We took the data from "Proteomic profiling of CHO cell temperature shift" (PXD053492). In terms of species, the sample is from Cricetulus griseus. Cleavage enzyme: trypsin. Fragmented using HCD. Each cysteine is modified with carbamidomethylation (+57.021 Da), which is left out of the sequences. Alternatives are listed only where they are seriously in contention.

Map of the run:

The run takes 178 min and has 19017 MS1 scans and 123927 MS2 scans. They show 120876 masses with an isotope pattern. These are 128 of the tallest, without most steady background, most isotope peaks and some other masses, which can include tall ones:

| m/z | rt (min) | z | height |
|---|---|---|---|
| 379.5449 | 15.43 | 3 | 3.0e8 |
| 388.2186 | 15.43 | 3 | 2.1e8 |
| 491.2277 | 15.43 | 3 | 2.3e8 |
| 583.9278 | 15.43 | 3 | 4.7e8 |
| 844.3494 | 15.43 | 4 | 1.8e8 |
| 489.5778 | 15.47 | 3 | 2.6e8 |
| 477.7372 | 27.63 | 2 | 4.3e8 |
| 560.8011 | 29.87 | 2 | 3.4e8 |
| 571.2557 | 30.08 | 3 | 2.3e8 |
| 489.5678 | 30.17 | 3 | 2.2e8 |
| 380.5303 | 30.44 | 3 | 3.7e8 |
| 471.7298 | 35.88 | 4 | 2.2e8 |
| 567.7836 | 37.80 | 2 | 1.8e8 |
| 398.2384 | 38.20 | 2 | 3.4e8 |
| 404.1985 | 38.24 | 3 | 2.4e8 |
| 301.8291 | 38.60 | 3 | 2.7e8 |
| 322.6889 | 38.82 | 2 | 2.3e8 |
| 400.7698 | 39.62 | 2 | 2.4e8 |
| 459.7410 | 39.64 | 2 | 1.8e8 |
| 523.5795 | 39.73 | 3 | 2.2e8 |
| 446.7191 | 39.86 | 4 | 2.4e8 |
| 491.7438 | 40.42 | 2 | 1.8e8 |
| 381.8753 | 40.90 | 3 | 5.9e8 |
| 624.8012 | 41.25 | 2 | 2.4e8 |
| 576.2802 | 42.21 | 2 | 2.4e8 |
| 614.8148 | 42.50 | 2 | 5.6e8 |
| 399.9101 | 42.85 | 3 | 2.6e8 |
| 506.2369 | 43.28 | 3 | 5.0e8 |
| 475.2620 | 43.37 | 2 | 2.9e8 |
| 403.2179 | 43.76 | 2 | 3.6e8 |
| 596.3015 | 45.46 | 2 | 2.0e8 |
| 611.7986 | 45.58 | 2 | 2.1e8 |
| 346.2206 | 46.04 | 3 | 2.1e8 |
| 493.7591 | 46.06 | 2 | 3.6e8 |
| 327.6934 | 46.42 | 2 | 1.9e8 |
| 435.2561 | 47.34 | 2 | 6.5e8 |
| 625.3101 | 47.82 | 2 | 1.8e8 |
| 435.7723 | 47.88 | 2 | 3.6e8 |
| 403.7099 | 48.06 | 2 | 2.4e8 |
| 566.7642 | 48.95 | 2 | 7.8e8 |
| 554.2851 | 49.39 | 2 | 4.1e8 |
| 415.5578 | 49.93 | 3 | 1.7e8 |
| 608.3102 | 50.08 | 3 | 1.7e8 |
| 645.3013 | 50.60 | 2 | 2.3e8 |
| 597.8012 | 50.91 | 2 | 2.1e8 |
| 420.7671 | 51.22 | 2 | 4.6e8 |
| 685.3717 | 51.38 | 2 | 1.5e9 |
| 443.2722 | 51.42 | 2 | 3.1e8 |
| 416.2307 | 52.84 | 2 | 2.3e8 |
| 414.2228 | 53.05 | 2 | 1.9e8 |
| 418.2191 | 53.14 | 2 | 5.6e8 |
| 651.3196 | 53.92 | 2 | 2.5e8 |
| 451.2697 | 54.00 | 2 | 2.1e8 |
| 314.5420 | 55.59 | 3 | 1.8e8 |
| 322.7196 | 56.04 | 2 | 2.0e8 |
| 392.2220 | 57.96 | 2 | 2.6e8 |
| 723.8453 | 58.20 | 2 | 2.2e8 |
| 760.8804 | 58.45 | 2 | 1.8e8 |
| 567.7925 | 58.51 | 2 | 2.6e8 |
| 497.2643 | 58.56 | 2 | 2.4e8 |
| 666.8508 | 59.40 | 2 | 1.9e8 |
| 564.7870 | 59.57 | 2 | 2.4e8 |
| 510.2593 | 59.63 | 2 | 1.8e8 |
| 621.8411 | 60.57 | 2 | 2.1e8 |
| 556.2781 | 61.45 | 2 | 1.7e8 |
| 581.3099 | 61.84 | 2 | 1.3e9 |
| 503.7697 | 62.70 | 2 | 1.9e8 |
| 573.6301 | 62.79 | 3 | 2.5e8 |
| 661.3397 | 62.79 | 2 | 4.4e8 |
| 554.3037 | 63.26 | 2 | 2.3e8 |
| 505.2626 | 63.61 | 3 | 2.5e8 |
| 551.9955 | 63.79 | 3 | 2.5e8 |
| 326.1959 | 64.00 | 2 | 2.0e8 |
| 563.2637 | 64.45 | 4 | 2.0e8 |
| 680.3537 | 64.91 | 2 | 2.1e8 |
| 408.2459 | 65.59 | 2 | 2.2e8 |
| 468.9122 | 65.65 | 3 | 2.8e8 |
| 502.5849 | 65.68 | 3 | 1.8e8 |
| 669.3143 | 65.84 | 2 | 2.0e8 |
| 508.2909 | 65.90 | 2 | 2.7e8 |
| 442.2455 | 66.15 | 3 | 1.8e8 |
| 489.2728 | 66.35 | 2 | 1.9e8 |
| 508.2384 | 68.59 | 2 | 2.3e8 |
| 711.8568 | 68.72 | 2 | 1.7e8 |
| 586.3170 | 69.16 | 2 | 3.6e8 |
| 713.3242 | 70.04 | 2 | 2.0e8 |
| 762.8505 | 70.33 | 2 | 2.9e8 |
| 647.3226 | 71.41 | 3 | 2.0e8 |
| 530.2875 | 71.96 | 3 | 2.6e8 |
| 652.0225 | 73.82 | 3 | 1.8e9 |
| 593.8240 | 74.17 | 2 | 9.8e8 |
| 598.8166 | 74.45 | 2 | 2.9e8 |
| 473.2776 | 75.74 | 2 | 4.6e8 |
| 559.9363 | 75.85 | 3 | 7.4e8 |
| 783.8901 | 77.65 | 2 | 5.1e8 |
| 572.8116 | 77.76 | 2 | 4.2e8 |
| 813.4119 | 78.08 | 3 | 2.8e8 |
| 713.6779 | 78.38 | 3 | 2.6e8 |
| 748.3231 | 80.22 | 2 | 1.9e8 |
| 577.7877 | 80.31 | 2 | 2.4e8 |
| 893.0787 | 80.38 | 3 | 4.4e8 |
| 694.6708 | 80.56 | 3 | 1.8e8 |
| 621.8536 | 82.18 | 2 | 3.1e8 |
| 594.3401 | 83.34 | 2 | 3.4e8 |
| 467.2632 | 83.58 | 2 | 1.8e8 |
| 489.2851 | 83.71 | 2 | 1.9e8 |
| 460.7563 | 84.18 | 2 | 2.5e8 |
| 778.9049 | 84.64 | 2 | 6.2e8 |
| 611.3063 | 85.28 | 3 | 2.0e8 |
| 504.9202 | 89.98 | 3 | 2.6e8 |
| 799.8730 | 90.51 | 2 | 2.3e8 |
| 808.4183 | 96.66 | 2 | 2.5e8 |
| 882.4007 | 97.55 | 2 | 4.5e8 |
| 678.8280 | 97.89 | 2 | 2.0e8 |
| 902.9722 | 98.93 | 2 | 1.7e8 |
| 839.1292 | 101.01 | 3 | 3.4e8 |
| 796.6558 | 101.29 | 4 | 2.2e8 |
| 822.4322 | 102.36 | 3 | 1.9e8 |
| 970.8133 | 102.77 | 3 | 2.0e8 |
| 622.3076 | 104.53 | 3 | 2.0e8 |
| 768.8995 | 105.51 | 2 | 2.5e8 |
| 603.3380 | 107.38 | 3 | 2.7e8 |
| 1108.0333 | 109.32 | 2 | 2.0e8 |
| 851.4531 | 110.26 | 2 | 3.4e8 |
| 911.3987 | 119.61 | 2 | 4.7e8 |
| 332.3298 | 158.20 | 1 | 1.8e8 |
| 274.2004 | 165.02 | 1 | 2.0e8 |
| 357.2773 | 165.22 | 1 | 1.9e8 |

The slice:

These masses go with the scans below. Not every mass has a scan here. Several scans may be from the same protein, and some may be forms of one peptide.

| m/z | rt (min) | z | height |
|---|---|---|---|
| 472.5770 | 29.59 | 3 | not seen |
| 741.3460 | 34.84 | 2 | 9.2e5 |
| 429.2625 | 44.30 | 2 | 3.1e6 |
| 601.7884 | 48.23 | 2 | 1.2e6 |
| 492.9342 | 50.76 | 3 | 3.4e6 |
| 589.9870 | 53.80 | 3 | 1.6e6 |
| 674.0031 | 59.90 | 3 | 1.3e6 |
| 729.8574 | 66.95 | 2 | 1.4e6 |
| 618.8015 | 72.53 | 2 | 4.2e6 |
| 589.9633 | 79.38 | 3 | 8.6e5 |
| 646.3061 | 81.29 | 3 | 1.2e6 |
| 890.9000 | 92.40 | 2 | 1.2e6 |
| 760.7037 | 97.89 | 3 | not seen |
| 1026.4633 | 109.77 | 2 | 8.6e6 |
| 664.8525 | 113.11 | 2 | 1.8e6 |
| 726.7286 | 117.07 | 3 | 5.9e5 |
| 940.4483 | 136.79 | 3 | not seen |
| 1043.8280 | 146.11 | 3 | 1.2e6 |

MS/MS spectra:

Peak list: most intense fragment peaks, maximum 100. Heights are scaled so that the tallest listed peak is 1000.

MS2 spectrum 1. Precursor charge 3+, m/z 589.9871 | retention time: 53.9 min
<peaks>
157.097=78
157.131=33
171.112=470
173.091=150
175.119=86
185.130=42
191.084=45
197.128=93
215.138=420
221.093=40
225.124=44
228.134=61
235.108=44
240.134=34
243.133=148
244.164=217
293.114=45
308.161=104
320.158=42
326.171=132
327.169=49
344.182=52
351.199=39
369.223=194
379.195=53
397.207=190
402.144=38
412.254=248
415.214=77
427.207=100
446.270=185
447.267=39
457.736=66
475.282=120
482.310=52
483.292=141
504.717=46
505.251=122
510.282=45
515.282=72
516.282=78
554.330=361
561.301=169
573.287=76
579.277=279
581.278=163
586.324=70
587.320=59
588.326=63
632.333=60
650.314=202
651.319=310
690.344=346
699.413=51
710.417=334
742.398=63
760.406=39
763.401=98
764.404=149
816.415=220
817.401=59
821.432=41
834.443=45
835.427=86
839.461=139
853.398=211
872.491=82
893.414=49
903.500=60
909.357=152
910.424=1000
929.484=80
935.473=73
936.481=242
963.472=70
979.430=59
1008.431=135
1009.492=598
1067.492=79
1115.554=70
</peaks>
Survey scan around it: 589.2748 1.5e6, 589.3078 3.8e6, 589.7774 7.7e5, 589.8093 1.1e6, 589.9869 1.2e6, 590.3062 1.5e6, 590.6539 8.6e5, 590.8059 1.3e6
Ions assigned: y2 = 244.164, b7^2+ = 344.182, y4 = 412.254, y5 = 483.292, b5 = 515.282, y6 = 554.330, y8 = 710.417, b8 = 816.415, y9 = 839.461, b9 = 929.484, b11 = 1115.554
Suggested sequence: LKSEGTAELEGVAAPAPK (firm, 99%)
From: Phosphatidylinositol 3,4,5-trisphosphate 5-phosphatase 2 (Inppl1, A0A061IIA1)

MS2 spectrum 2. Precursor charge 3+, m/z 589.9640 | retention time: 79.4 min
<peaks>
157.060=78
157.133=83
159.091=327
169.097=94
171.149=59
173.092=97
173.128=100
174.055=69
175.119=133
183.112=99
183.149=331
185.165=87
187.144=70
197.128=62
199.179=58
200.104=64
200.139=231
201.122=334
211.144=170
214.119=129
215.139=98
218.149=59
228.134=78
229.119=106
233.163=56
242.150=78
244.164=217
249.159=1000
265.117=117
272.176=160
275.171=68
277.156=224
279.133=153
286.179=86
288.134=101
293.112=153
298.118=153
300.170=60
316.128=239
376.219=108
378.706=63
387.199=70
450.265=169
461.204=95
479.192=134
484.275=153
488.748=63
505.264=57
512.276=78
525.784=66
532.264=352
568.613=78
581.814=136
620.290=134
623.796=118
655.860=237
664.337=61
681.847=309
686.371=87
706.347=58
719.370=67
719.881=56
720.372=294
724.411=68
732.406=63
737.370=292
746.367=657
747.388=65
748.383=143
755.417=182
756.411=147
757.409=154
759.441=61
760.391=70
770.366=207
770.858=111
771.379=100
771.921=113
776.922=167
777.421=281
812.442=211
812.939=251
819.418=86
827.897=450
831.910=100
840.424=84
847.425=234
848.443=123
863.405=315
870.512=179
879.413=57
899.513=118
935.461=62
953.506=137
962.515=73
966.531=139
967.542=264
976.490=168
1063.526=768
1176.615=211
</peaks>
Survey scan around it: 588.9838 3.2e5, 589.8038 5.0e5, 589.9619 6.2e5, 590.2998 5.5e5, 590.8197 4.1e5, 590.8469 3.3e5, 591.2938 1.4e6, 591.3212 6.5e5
Ions assigned: imm. W = 159.091, y2-H2O = 200.139, y2-NH3 = 201.122, y2 = 218.149, a2 = 249.159, y3 = 275.171, b2 = 277.156, y4 = 376.219, int WIS = 387.199, int YEW = 479.192, y9^2+ = 488.748, y5 = 505.264, y10^2+ = 532.264, y6 = 620.290, b10-NH3^2+ = 623.796, y12^2+ = 681.847, y13-H2O^2+ = 737.370, y13^2+ = 746.367, y7 = 748.383, y14^2+ = 827.897, y8 = 863.405, y9 = 976.490, y10 = 1063.526, y11 = 1176.615
Suggested sequence: LYEWISIDKDETGAK (firm, 99%)
From: Phosphatidylinositol 3,4,5-trisphosphate 5-phosphatase 2 (Inppl1, A0A061IIA1)

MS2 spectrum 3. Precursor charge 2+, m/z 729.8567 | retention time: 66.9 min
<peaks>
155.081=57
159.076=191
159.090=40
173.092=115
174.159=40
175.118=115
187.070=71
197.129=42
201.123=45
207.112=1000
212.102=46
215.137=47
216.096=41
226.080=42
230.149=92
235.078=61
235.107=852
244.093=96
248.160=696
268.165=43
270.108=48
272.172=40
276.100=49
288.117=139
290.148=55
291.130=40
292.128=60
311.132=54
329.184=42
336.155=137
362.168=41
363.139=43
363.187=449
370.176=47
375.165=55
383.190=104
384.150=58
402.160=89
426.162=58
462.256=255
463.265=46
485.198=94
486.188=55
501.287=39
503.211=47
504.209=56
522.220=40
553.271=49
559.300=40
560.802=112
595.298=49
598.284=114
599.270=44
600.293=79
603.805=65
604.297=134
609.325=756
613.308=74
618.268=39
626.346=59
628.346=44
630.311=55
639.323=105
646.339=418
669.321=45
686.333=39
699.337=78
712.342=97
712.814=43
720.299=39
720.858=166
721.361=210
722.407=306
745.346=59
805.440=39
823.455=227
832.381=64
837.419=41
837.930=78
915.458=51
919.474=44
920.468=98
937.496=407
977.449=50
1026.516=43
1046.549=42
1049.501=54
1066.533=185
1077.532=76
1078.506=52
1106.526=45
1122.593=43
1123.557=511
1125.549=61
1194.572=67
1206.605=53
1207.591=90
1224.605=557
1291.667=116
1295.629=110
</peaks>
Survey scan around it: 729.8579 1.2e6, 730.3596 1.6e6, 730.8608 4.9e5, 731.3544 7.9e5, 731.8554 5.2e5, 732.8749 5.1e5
Ions assigned: int AT-H2O = 155.081, int TG = 159.076, int AT = 173.092, int GE = 187.070, int TI-H2O = 197.129, a2 = 207.112, int TI = 215.137, int NT = 216.096, int EN-H2O = 226.080, y2-H2O = 230.149, b2 = 235.107, int EN = 244.093, y2 = 248.160, int TGE-H2O = 270.108, int TGE = 288.117, int NTI = 329.184, b3 = 336.155, int FVD = 362.168, y3 = 363.187, b4-H2O = 375.165, int TGEN = 402.160, y4 = 462.256, b5-H2O = 504.209, b5 = 522.220, y11-H2O^2+ = 603.805, y11-NH3^2+ = 604.297, y5 = 609.325, y12-H2O^2+ = 639.323, prec-H2O^2+ = 720.858, prec-H2O^2+ iso1 = 721.361, y6 = 722.407, y7-H2O = 805.440, y7 = 823.455, b8-H2O = 832.381, y8-NH3 = 920.468, y8 = 937.496, y9 = 1066.533, y10-NH3 = 1106.526, y10 = 1123.557, y11-H2O = 1206.605, y11-NH3 = 1207.591, y11 = 1224.605
Suggested sequence: YATGENTIFVDTK (firm, 99%)
From: Oxysterol-binding protein (Osbpl9, A0A9J7JDX7)

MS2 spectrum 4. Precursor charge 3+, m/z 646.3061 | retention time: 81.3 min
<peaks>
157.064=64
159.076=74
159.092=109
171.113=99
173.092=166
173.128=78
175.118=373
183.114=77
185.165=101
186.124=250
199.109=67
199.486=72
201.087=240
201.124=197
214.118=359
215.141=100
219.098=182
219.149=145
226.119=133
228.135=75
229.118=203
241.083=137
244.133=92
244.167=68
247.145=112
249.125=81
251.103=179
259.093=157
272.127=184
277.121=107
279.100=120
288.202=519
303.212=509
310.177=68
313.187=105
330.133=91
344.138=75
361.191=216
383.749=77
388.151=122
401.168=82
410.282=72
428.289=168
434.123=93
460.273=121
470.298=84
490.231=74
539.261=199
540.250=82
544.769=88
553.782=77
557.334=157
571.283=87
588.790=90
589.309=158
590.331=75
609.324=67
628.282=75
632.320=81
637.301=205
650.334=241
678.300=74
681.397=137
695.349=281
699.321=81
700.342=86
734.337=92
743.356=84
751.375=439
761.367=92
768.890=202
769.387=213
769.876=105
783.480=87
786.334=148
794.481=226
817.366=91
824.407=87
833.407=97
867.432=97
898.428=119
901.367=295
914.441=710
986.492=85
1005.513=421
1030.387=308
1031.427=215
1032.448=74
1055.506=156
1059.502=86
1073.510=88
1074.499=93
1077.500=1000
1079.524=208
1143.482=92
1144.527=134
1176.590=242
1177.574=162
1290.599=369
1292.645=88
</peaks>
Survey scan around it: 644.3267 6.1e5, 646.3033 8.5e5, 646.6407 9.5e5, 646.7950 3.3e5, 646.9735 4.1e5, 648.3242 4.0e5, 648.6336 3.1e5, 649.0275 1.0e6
Ions assigned: y1 = 175.118, a3 = 244.133, b3 = 272.127, y2 = 303.212, int VNV = 313.187, int AEE = 330.133, int FVN = 361.191, b4 = 401.168, int EFVN = 490.231, y8^2+ = 539.261, int NVYY = 540.250, y9^2+ = 588.790, y5-H2O = 632.320, y10-NH3^2+ = 637.301, y5 = 650.334, y11^2+ = 695.349, y6-NH3 = 734.337, y6 = 751.375, y12^2+ = 768.890, y12^2+ iso1 = 769.387, y13-H2O^2+ = 824.407, y13^2+ = 833.407, y7 = 914.441, y8-H2O = 1059.502, y8 = 1077.500, y9 = 1176.590, y10 = 1290.599
Suggested sequence: AAEEFVNVYYTTMDKR (firm, 99%)
From: NTF2-related export protein (Nxt1, G3I3T3)

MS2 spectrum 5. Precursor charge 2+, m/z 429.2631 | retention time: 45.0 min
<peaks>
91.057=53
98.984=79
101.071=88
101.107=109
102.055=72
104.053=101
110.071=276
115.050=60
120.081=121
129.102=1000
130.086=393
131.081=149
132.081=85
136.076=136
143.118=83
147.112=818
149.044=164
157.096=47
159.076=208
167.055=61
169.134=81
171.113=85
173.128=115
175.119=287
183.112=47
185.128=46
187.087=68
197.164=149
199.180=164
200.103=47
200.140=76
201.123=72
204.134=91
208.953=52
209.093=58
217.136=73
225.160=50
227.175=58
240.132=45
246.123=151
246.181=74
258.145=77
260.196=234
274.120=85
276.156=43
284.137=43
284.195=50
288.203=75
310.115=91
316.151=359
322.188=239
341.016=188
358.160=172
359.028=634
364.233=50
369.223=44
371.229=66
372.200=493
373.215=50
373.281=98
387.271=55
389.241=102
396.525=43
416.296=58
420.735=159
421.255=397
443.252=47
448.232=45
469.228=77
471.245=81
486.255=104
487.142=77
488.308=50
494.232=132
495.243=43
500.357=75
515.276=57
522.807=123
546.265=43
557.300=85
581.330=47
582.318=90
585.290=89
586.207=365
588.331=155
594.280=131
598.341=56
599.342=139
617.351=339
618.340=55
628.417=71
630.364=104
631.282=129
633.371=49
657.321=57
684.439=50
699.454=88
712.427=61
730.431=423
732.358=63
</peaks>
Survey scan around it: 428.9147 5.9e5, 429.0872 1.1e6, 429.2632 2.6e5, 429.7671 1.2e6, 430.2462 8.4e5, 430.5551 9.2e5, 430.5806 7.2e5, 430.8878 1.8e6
Ions assigned: imm. Q = 101.071, a2 = 131.081, b2 = 159.076, y1 = 175.119, y2 = 288.203, y3 = 387.271, y4 = 500.357, y5 = 628.417, y6 = 699.454
Suggested sequence: SAAQIVIR (good, 90%)
From: 1,5-anhydro-D-fructose reductase (Akr1e2, G3GR83)

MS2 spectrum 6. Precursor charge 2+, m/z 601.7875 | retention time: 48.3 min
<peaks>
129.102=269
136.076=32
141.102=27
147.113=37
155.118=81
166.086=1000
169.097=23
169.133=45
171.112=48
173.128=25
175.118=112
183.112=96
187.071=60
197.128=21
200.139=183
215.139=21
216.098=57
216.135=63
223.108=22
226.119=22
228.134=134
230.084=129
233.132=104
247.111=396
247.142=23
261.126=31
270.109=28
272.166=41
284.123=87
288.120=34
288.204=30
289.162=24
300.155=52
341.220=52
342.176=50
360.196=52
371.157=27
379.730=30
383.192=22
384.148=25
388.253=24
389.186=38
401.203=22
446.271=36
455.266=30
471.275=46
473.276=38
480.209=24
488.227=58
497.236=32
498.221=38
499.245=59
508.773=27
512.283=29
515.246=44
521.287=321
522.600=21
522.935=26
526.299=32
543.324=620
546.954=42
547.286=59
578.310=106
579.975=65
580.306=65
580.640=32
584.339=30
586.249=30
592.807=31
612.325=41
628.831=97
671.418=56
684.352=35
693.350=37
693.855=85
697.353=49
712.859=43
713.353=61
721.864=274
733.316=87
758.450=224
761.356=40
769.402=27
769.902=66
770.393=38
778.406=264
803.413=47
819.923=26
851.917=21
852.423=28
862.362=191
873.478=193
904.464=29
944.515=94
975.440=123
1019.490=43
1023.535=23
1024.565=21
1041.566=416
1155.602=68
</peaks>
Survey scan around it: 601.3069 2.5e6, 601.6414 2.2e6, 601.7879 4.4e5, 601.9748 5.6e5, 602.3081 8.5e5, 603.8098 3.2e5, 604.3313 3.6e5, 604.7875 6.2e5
Ions assigned: y1 = 175.118, a2 = 200.139, b2 = 228.134, y2 = 289.162, b3 = 341.220, y7^2+ = 488.227, y4 = 586.249, y5 = 733.316, y6 = 862.362, y7 = 975.440
Suggested sequence: NLIEFCHNR (good, 90%)
From: 1,5-anhydro-D-fructose reductase (Akr1e2, G3GR83)
Probable co-eluting peptide: VM(ox)LGETNPADSKPGTIR (3+, m/z 601.31): b2 = 247.111, y2 = 288.204, b3 = 360.196, y4 = 446.271, y5 = 543.324, y6 = 671.418, y7 = 758.450, y8 = 873.478, y9 = 944.515, y10 = 1041.566

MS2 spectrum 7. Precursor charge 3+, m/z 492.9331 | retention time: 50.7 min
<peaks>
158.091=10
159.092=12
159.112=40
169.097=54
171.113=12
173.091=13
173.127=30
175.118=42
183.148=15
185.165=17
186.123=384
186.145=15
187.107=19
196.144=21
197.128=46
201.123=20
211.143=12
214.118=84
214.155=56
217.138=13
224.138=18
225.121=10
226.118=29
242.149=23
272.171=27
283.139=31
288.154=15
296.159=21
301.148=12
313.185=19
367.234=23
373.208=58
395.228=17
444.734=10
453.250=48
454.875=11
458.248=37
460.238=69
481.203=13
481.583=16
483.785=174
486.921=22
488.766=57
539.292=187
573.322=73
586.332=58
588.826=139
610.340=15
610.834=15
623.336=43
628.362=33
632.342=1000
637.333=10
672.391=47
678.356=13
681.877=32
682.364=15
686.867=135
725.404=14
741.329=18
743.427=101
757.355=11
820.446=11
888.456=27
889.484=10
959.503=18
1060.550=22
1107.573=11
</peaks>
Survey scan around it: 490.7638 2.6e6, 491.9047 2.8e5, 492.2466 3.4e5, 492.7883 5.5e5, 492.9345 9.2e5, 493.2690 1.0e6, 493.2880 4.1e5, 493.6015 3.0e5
Ions assigned: y1-NH3 = 158.091, int VS-CO = 159.112, int VS-H2O = 169.097, int LG = 171.113, int TA = 173.091, int VT-CO = 173.127, y1 = 175.118, int PL-CO = 183.148, a2 = 186.123, int VS = 187.107, int VT = 201.123, int PL = 211.143, b2 = 214.118, b3-H2O = 283.139, int SVT = 288.154, b3 = 301.148, y8-NH3^2+ = 444.734, y8^2+ = 453.250, y9^2+ = 488.766, y10^2+ = 539.292, y6 = 586.332, y11^2+ = 588.826, y12-H2O^2+ = 623.336, y12^2+ = 632.342, y13^2+ = 681.877, y7-NH3 = 725.404, y9-NH3 = 959.503, y10-NH3 = 1060.550
Suggested sequence: NVSVTAYRPLGGSR (firm, 99%)
From: 1,5-anhydro-D-fructose reductase (Akr1e2, G3GR83)
Probable co-eluting peptide: QLAVISPEK (2+, m/z 492.79): b2 = 242.149, b3 = 313.185, y3 = 373.208, y4 = 460.238, y5 = 573.322, y6 = 672.391, y7 = 743.427

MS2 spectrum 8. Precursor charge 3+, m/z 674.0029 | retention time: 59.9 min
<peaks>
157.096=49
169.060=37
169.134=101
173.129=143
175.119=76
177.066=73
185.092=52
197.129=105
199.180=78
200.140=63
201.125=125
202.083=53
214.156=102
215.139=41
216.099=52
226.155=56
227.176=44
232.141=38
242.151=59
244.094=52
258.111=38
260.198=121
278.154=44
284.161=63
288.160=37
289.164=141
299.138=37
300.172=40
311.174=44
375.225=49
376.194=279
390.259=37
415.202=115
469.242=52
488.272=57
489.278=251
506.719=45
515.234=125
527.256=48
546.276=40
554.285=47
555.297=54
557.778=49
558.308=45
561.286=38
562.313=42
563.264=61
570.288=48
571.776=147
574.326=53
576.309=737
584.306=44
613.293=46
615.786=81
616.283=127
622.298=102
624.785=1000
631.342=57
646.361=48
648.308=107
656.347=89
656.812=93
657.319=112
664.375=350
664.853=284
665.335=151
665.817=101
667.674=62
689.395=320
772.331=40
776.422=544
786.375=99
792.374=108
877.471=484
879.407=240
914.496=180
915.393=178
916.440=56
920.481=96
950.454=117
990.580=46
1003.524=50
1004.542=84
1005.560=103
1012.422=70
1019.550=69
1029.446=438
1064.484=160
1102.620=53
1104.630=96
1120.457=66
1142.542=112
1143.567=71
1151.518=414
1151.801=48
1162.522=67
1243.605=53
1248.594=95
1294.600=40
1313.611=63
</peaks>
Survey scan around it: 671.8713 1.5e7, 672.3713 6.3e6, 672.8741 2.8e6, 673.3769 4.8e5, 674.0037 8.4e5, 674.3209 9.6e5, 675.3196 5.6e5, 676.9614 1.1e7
Ions assigned: int SL-CO = 173.129, y1 = 175.119, int LT-H2O = 197.129, int SL = 201.125, int NS = 202.083, int LT = 215.139, int EN-CO = 216.099, b2 = 226.155, y2 = 232.141, int EN = 244.094, y3 = 289.164, y4 = 376.194, y5 = 489.278, b9-NH3^2+ = 506.719, b9^2+ = 515.234, y6-H2O = 558.308, b10-NH3^2+ = 563.264, b5 = 570.288, b10^2+ = 571.776, y6 = 576.309, b11-H2O^2+ = 613.293, b11^2+ = 622.298, b12-H2O^2+ = 656.812, b6 = 657.319, b12^2+ = 665.817, prec-H2O^3+ = 667.674, y7 = 689.395, y8 = 776.422, b7 = 786.375, y9 = 877.471, b8 = 915.393, b9-NH3 = 1012.422, b9 = 1029.446, b10 = 1142.542, b11 = 1243.605, b12-NH3 = 1313.611
Suggested sequence: KPTENSEENLTSLSLSGGR selected as M+1 (firm, 99%)
From: CWF19-like protein 2 (Cwf19l2, A0A9J7G031)

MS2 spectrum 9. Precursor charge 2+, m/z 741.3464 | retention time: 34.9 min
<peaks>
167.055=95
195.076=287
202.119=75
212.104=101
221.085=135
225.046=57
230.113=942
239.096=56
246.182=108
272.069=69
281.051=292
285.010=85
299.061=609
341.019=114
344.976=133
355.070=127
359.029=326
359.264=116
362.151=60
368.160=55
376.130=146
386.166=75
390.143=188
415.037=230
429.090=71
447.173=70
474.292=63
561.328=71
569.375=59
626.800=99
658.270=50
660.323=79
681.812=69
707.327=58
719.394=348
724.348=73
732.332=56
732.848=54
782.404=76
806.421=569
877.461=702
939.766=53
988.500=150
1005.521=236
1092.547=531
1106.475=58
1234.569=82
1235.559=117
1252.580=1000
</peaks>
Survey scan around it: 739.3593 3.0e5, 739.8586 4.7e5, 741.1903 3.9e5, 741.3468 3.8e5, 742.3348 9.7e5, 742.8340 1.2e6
Ions assigned: a2 = 202.119, b2-H2O = 212.104, b2 = 230.113, y2 = 246.182, y3 = 359.264, a3 = 362.151, int QCS = 376.130, b3 = 390.143, y4 = 474.292, y5 = 561.328, y12^2+ = 626.800, y13-H2O^2+ = 681.812, y7 = 719.394, y8 = 806.421, y9 = 877.461, y10-NH3 = 988.500, y10 = 1005.521, y11 = 1092.547, y12-H2O = 1234.569, y12-NH3 = 1235.559, y12 = 1252.580
Suggested sequence: TQCSQASGTSDLVK (firm, 99%)
From: CWF19-like protein 2 (Cwf19l2, A0A9J7G031)

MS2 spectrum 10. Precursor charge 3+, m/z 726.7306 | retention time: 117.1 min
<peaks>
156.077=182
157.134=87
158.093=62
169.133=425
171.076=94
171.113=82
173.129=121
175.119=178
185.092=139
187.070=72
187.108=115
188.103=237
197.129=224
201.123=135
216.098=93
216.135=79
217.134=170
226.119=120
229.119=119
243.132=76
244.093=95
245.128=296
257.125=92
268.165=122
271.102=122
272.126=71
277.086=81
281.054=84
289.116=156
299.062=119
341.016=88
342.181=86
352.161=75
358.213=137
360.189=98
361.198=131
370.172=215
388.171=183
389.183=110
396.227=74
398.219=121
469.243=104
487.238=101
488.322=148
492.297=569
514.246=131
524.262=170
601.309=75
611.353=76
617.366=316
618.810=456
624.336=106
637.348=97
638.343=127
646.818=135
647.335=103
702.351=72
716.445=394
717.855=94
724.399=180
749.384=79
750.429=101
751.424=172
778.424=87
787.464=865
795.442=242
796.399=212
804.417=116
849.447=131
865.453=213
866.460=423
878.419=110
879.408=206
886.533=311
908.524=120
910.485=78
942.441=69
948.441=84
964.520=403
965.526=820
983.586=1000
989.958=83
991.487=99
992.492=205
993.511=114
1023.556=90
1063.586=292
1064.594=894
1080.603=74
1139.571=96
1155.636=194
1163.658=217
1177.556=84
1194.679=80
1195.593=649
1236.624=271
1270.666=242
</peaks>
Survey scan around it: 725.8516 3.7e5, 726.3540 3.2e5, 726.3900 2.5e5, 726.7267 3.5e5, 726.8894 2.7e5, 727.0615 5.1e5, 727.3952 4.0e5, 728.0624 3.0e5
Ions assigned: y1-NH3 = 158.093, y1 = 175.119, b2 = 185.092, int PVA = 268.165, b3 = 272.126, int PLNA = 396.227, b8^2+ = 398.219, y4 = 488.322, y9^2+ = 492.297, y5 = 617.366, int PLNALD = 624.336, b13^2+ = 646.818, b7 = 724.399, y7 = 787.464, b8 = 795.442, y8 = 886.533, b9 = 908.524, y9 = 983.586, b10 = 1023.556, y10-H2O = 1080.603, y11 = 1155.636, b12 = 1195.593, y12 = 1270.666
Suggested sequence: (ac)-AASKPLNALDGDPVAVESLLR (firm, 99%)
From: Cysteine sulfinic acid decarboxylase (Csad, A0A8C2M516)
Probable co-eluting peptide: GSGSVVVDLLYWR (2+, m/z 725.89): b4 = 289.116, y2 = 361.198, y3 = 524.262, y4 = 637.348, y5 = 750.429, y6 = 865.453, y7 = 964.520, y8 = 1063.586

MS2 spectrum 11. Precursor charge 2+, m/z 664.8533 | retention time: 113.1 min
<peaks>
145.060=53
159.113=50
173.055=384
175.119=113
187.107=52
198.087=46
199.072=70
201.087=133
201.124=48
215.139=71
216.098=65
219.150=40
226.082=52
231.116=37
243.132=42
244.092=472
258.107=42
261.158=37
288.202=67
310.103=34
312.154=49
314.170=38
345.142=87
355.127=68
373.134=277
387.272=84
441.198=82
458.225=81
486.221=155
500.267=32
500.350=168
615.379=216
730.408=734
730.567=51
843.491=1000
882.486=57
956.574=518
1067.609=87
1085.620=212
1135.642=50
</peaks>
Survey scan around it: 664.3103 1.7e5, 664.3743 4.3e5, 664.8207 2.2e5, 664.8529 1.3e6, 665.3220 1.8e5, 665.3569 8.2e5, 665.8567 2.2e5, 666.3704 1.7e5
Ions assigned: a2 = 145.060, b2 = 173.055, y1 = 175.119, int AE = 201.087, int EL-CO = 215.139, a3 = 216.098, b3-H2O = 226.082, int EL = 243.132, b3 = 244.092, int GAE = 258.107, y2 = 288.202, int AEL = 314.170, a4 = 345.142, b4-H2O = 355.127, b4 = 373.134, y3 = 387.272, a5 = 458.225, b5 = 486.221, y4 = 500.350, y5 = 615.379, y6 = 730.408, y7 = 843.491, y8 = 956.574, y9-H2O = 1067.609, y9 = 1085.620
Suggested sequence: DGAELLDDIVIR (firm, 99%)
From: 1,5-anhydro-D-fructose reductase (Akr1e2, G3GR83)

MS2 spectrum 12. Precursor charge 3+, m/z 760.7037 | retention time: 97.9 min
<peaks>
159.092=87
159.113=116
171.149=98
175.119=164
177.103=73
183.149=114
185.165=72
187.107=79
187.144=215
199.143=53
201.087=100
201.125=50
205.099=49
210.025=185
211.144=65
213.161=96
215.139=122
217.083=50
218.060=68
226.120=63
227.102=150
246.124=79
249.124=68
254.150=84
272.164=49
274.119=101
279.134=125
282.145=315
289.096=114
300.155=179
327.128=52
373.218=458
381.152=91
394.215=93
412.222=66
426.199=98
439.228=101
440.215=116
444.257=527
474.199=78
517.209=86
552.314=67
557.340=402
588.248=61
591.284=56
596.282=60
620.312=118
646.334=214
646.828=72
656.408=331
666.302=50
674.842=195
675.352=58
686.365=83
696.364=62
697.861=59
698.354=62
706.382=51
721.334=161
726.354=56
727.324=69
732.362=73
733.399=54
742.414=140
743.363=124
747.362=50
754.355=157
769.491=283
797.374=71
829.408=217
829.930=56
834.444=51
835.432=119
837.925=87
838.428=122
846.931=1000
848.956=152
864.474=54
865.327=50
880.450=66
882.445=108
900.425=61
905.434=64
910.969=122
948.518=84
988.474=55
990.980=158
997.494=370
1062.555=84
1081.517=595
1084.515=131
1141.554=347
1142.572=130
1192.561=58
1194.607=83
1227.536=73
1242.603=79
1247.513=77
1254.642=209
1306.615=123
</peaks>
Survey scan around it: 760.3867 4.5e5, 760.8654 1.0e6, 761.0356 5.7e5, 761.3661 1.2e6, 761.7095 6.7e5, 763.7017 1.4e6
Ions assigned: imm. W = 159.092, y1 = 175.119, b2 = 201.087, int GAP = 226.120, a3 = 272.164, b3-H2O = 282.145, int CGA = 289.096, b3 = 300.155, int PGAGGV = 439.228, b5 = 517.209, b6 = 588.248, y5 = 732.362, y6 = 829.408, y17-H2O^2+ = 837.925, y17-NH3^2+ = 838.428, y17^2+ = 846.931, y18^2+ = 882.445, y19^2+ = 910.969, y20^2+ = 990.980, y8 = 997.494, y9 = 1084.515, y10 = 1141.554, y11 = 1254.642
Suggested sequence: (ac)-ASVCGAPGAGGVLGSPAPAWYHR (firm, 99%)
From: Phosphatidylinositol 3,4,5-trisphosphate 5-phosphatase 2 (Inppl1, A0A061IIA1)

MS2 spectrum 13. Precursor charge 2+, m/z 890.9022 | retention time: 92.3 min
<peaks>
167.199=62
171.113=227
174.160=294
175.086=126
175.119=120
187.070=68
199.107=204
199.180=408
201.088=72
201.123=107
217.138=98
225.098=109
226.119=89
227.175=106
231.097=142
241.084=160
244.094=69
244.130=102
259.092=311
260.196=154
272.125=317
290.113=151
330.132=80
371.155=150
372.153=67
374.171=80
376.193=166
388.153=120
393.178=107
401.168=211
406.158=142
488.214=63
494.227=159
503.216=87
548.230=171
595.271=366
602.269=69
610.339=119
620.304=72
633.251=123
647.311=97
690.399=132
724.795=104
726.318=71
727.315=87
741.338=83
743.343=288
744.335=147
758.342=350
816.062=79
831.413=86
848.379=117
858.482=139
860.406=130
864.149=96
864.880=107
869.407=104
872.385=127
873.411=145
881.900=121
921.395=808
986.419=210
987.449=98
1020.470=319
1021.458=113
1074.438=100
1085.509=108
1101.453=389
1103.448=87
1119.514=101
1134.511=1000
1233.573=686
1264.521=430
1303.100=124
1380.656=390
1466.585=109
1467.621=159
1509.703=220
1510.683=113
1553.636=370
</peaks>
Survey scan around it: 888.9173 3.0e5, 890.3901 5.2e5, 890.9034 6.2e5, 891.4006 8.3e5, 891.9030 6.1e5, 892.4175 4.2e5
Relative to scan 4, this peptide measures about 156.11 Da lighter. Recurring here: that scan's b3 and b4. Shifted by that mass: scan 4's y5 to 494.227 (y4 here), y6 to 595.271 (y5 here), y7 to 758.342 (y6 here), y8 to 921.395 (y7 here), y9 to 1020.470 (y8 here).
Ions assigned: int AE = 201.088, int EE-CO = 231.097, int EE-H2O = 241.084, a3 = 244.130, int EE = 259.092, b3 = 272.125, int AEE = 330.132, int EEF-H2O = 388.153, y3 = 393.178, b4 = 401.168, int EEF = 406.158, y4 = 494.227, b5 = 548.230, y5 = 595.271, b6 = 647.311, b7-H2O = 743.343, y6 = 758.342, b8 = 860.406, prec-H2O^2+ = 881.900, y7 = 921.395, y8 = 1020.470, y9 = 1134.511, y10 = 1233.573, y11 = 1380.656, y12 = 1509.703
Suggested sequence: AAEEFVNVYYTTMDK (firm, 99%)
From: NTF2-related export protein (Nxt1, G3I3T3)

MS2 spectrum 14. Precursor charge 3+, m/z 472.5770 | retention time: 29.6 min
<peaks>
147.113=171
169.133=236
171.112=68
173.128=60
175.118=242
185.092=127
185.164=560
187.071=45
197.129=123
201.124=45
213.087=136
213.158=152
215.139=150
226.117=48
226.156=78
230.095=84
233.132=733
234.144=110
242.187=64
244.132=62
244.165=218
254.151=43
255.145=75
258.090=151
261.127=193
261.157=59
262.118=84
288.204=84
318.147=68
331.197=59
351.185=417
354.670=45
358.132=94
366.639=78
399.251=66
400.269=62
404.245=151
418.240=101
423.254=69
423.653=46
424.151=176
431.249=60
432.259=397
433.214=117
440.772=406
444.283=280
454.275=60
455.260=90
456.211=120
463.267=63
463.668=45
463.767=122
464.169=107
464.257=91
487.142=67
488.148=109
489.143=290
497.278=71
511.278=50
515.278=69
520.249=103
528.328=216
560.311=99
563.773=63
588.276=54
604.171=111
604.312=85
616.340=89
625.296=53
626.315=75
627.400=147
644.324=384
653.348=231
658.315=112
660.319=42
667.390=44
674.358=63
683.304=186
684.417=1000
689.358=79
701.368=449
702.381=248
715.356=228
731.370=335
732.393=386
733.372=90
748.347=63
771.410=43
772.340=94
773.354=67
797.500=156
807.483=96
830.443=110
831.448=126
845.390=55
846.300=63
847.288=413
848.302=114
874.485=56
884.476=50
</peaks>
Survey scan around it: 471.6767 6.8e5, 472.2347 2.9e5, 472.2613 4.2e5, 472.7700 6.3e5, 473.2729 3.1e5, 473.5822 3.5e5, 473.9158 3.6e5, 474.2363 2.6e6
Ions assigned: y1 = 147.113, b2 = 226.156, y2 = 234.144, y6^2+ = 351.185, y4 = 444.283, b5-H2O = 497.278, b5 = 515.278, y5 = 604.312, b6-H2O = 626.315, b6 = 644.324, y6 = 701.368, b7 = 715.356
Suggested sequence: KPTSTEAPCPLSK (firm, 99%)
From: Phosphatidylinositol 3,4,5-trisphosphate 5-phosphatase 2 (Inppl1, A0A061IIA1)
Probable co-eluting peptide: M(ox)LGVQRPK (2+, m/z 472.77): y2 = 244.165, b2 = 261.127, b3 = 318.147, y3 = 400.269, y4 = 528.328, y6 = 684.417, y7 = 797.500

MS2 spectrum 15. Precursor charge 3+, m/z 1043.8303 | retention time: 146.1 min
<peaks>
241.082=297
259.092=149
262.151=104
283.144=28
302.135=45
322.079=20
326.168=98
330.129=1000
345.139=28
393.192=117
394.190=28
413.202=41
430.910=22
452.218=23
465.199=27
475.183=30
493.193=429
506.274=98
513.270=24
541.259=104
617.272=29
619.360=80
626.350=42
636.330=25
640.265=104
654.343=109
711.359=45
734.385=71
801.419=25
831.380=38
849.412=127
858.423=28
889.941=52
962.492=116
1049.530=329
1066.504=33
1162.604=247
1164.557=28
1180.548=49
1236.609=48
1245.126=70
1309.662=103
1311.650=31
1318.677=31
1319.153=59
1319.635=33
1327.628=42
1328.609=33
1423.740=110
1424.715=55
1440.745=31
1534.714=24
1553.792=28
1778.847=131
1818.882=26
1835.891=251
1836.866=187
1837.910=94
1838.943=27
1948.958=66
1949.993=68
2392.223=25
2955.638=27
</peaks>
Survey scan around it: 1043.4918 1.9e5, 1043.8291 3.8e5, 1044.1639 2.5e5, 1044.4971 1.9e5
Ions assigned: none made
Suggested sequence: no confident match

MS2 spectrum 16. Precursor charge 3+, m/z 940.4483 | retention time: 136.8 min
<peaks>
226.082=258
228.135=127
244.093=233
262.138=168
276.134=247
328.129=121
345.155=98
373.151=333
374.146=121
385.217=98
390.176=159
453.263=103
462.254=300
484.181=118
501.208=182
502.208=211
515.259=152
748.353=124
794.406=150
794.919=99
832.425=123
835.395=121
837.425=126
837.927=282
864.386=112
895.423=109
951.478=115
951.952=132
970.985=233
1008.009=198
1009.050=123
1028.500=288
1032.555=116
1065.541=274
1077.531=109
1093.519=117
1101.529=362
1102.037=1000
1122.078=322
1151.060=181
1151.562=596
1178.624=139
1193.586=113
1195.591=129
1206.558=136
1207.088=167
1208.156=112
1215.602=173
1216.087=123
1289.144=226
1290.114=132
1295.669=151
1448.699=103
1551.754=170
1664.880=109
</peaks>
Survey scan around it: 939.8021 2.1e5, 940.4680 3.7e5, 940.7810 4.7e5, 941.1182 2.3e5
Ions assigned: b2-H2O = 226.082, b2 = 244.093, y2 = 262.138, b3-H2O = 373.151, int NFQ = 390.176, y4 = 462.254, b4-H2O = 501.208, y14^2+ = 832.425, y9 = 1077.531, y18^2+ = 1101.529, y19^2+ = 1151.060, y20-NH3^2+ = 1206.558
Suggested sequence: ENFQVFDFELTEKDMEELLSLDK (good, 90%)
From: 1,5-anhydro-D-fructose reductase (Akr1e2, G3GR83)

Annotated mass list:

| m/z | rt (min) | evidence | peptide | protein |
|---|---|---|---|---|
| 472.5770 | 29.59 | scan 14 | KPTSTEAPCPLSK | Inppl1 |
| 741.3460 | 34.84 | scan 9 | TQCSQASGTSDLVK | Cwf19l2 |
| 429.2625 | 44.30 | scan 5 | SAAQIVIR | Akr1e2 |
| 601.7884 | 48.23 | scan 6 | NLIEFCHNR | Akr1e2 |
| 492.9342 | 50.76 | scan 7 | NVSVTAYRPLGGSR | Akr1e2 |
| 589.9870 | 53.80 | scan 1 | LKSEGTAELEGVAAPAPK | Inppl1 |
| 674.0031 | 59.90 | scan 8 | KPTENSEENLTSLSLSGGR selected as M+1 | Cwf19l2 |
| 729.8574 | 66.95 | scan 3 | YATGENTIFVDTK | Osbpl9 |
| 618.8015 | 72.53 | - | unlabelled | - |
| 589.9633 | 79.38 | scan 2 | LYEWISIDKDETGAK | Inppl1 |
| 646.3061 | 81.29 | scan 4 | AAEEFVNVYYTTMDKR | Nxt1 |
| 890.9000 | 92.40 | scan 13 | AAEEFVNVYYTTMDK | Nxt1 |
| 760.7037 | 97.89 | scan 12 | (ac)-ASVCGAPGAGGVLGSPAPAWYHR | Inppl1 |
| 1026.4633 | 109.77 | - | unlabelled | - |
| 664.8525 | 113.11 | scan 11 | DGAELLDDIVIR | Akr1e2 |
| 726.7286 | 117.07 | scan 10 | (ac)-AASKPLNALDGDPVAVESLLR | Csad |
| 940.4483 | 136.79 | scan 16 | ENFQVFDFELTEKDMEELLSLDK | Akr1e2 |
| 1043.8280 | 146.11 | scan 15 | unlabelled | - |

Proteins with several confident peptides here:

- Scans 1, 2, 12 and 14: 4 peptides of Phosphatidylinositol 3,4,5-trisphosphate 5-phosphatase 2 (Inppl1, A0A061IIA1). These scans cover residues 2-24, 882-896, 915-927 and 958-975 of its 1253 residues.
- Scans 4 and 13: 2 peptides of NTF2-related export protein (Nxt1, G3I3T3). These scans cover residues 16-31 of its 140 residues.
- Scans 5, 6, 7, 11 and 16: 5 peptides of 1,5-anhydro-D-fructose reductase (Akr1e2, G3GR83). These scans cover residues 186-220, 229-236 and 257-279 of its 301 residues.
- Scans 8 and 9: 2 peptides of CWF19-like protein 2 (Cwf19l2, A0A9J7G031). These scans cover residues 295-308 and 407-425 of its 895 residues.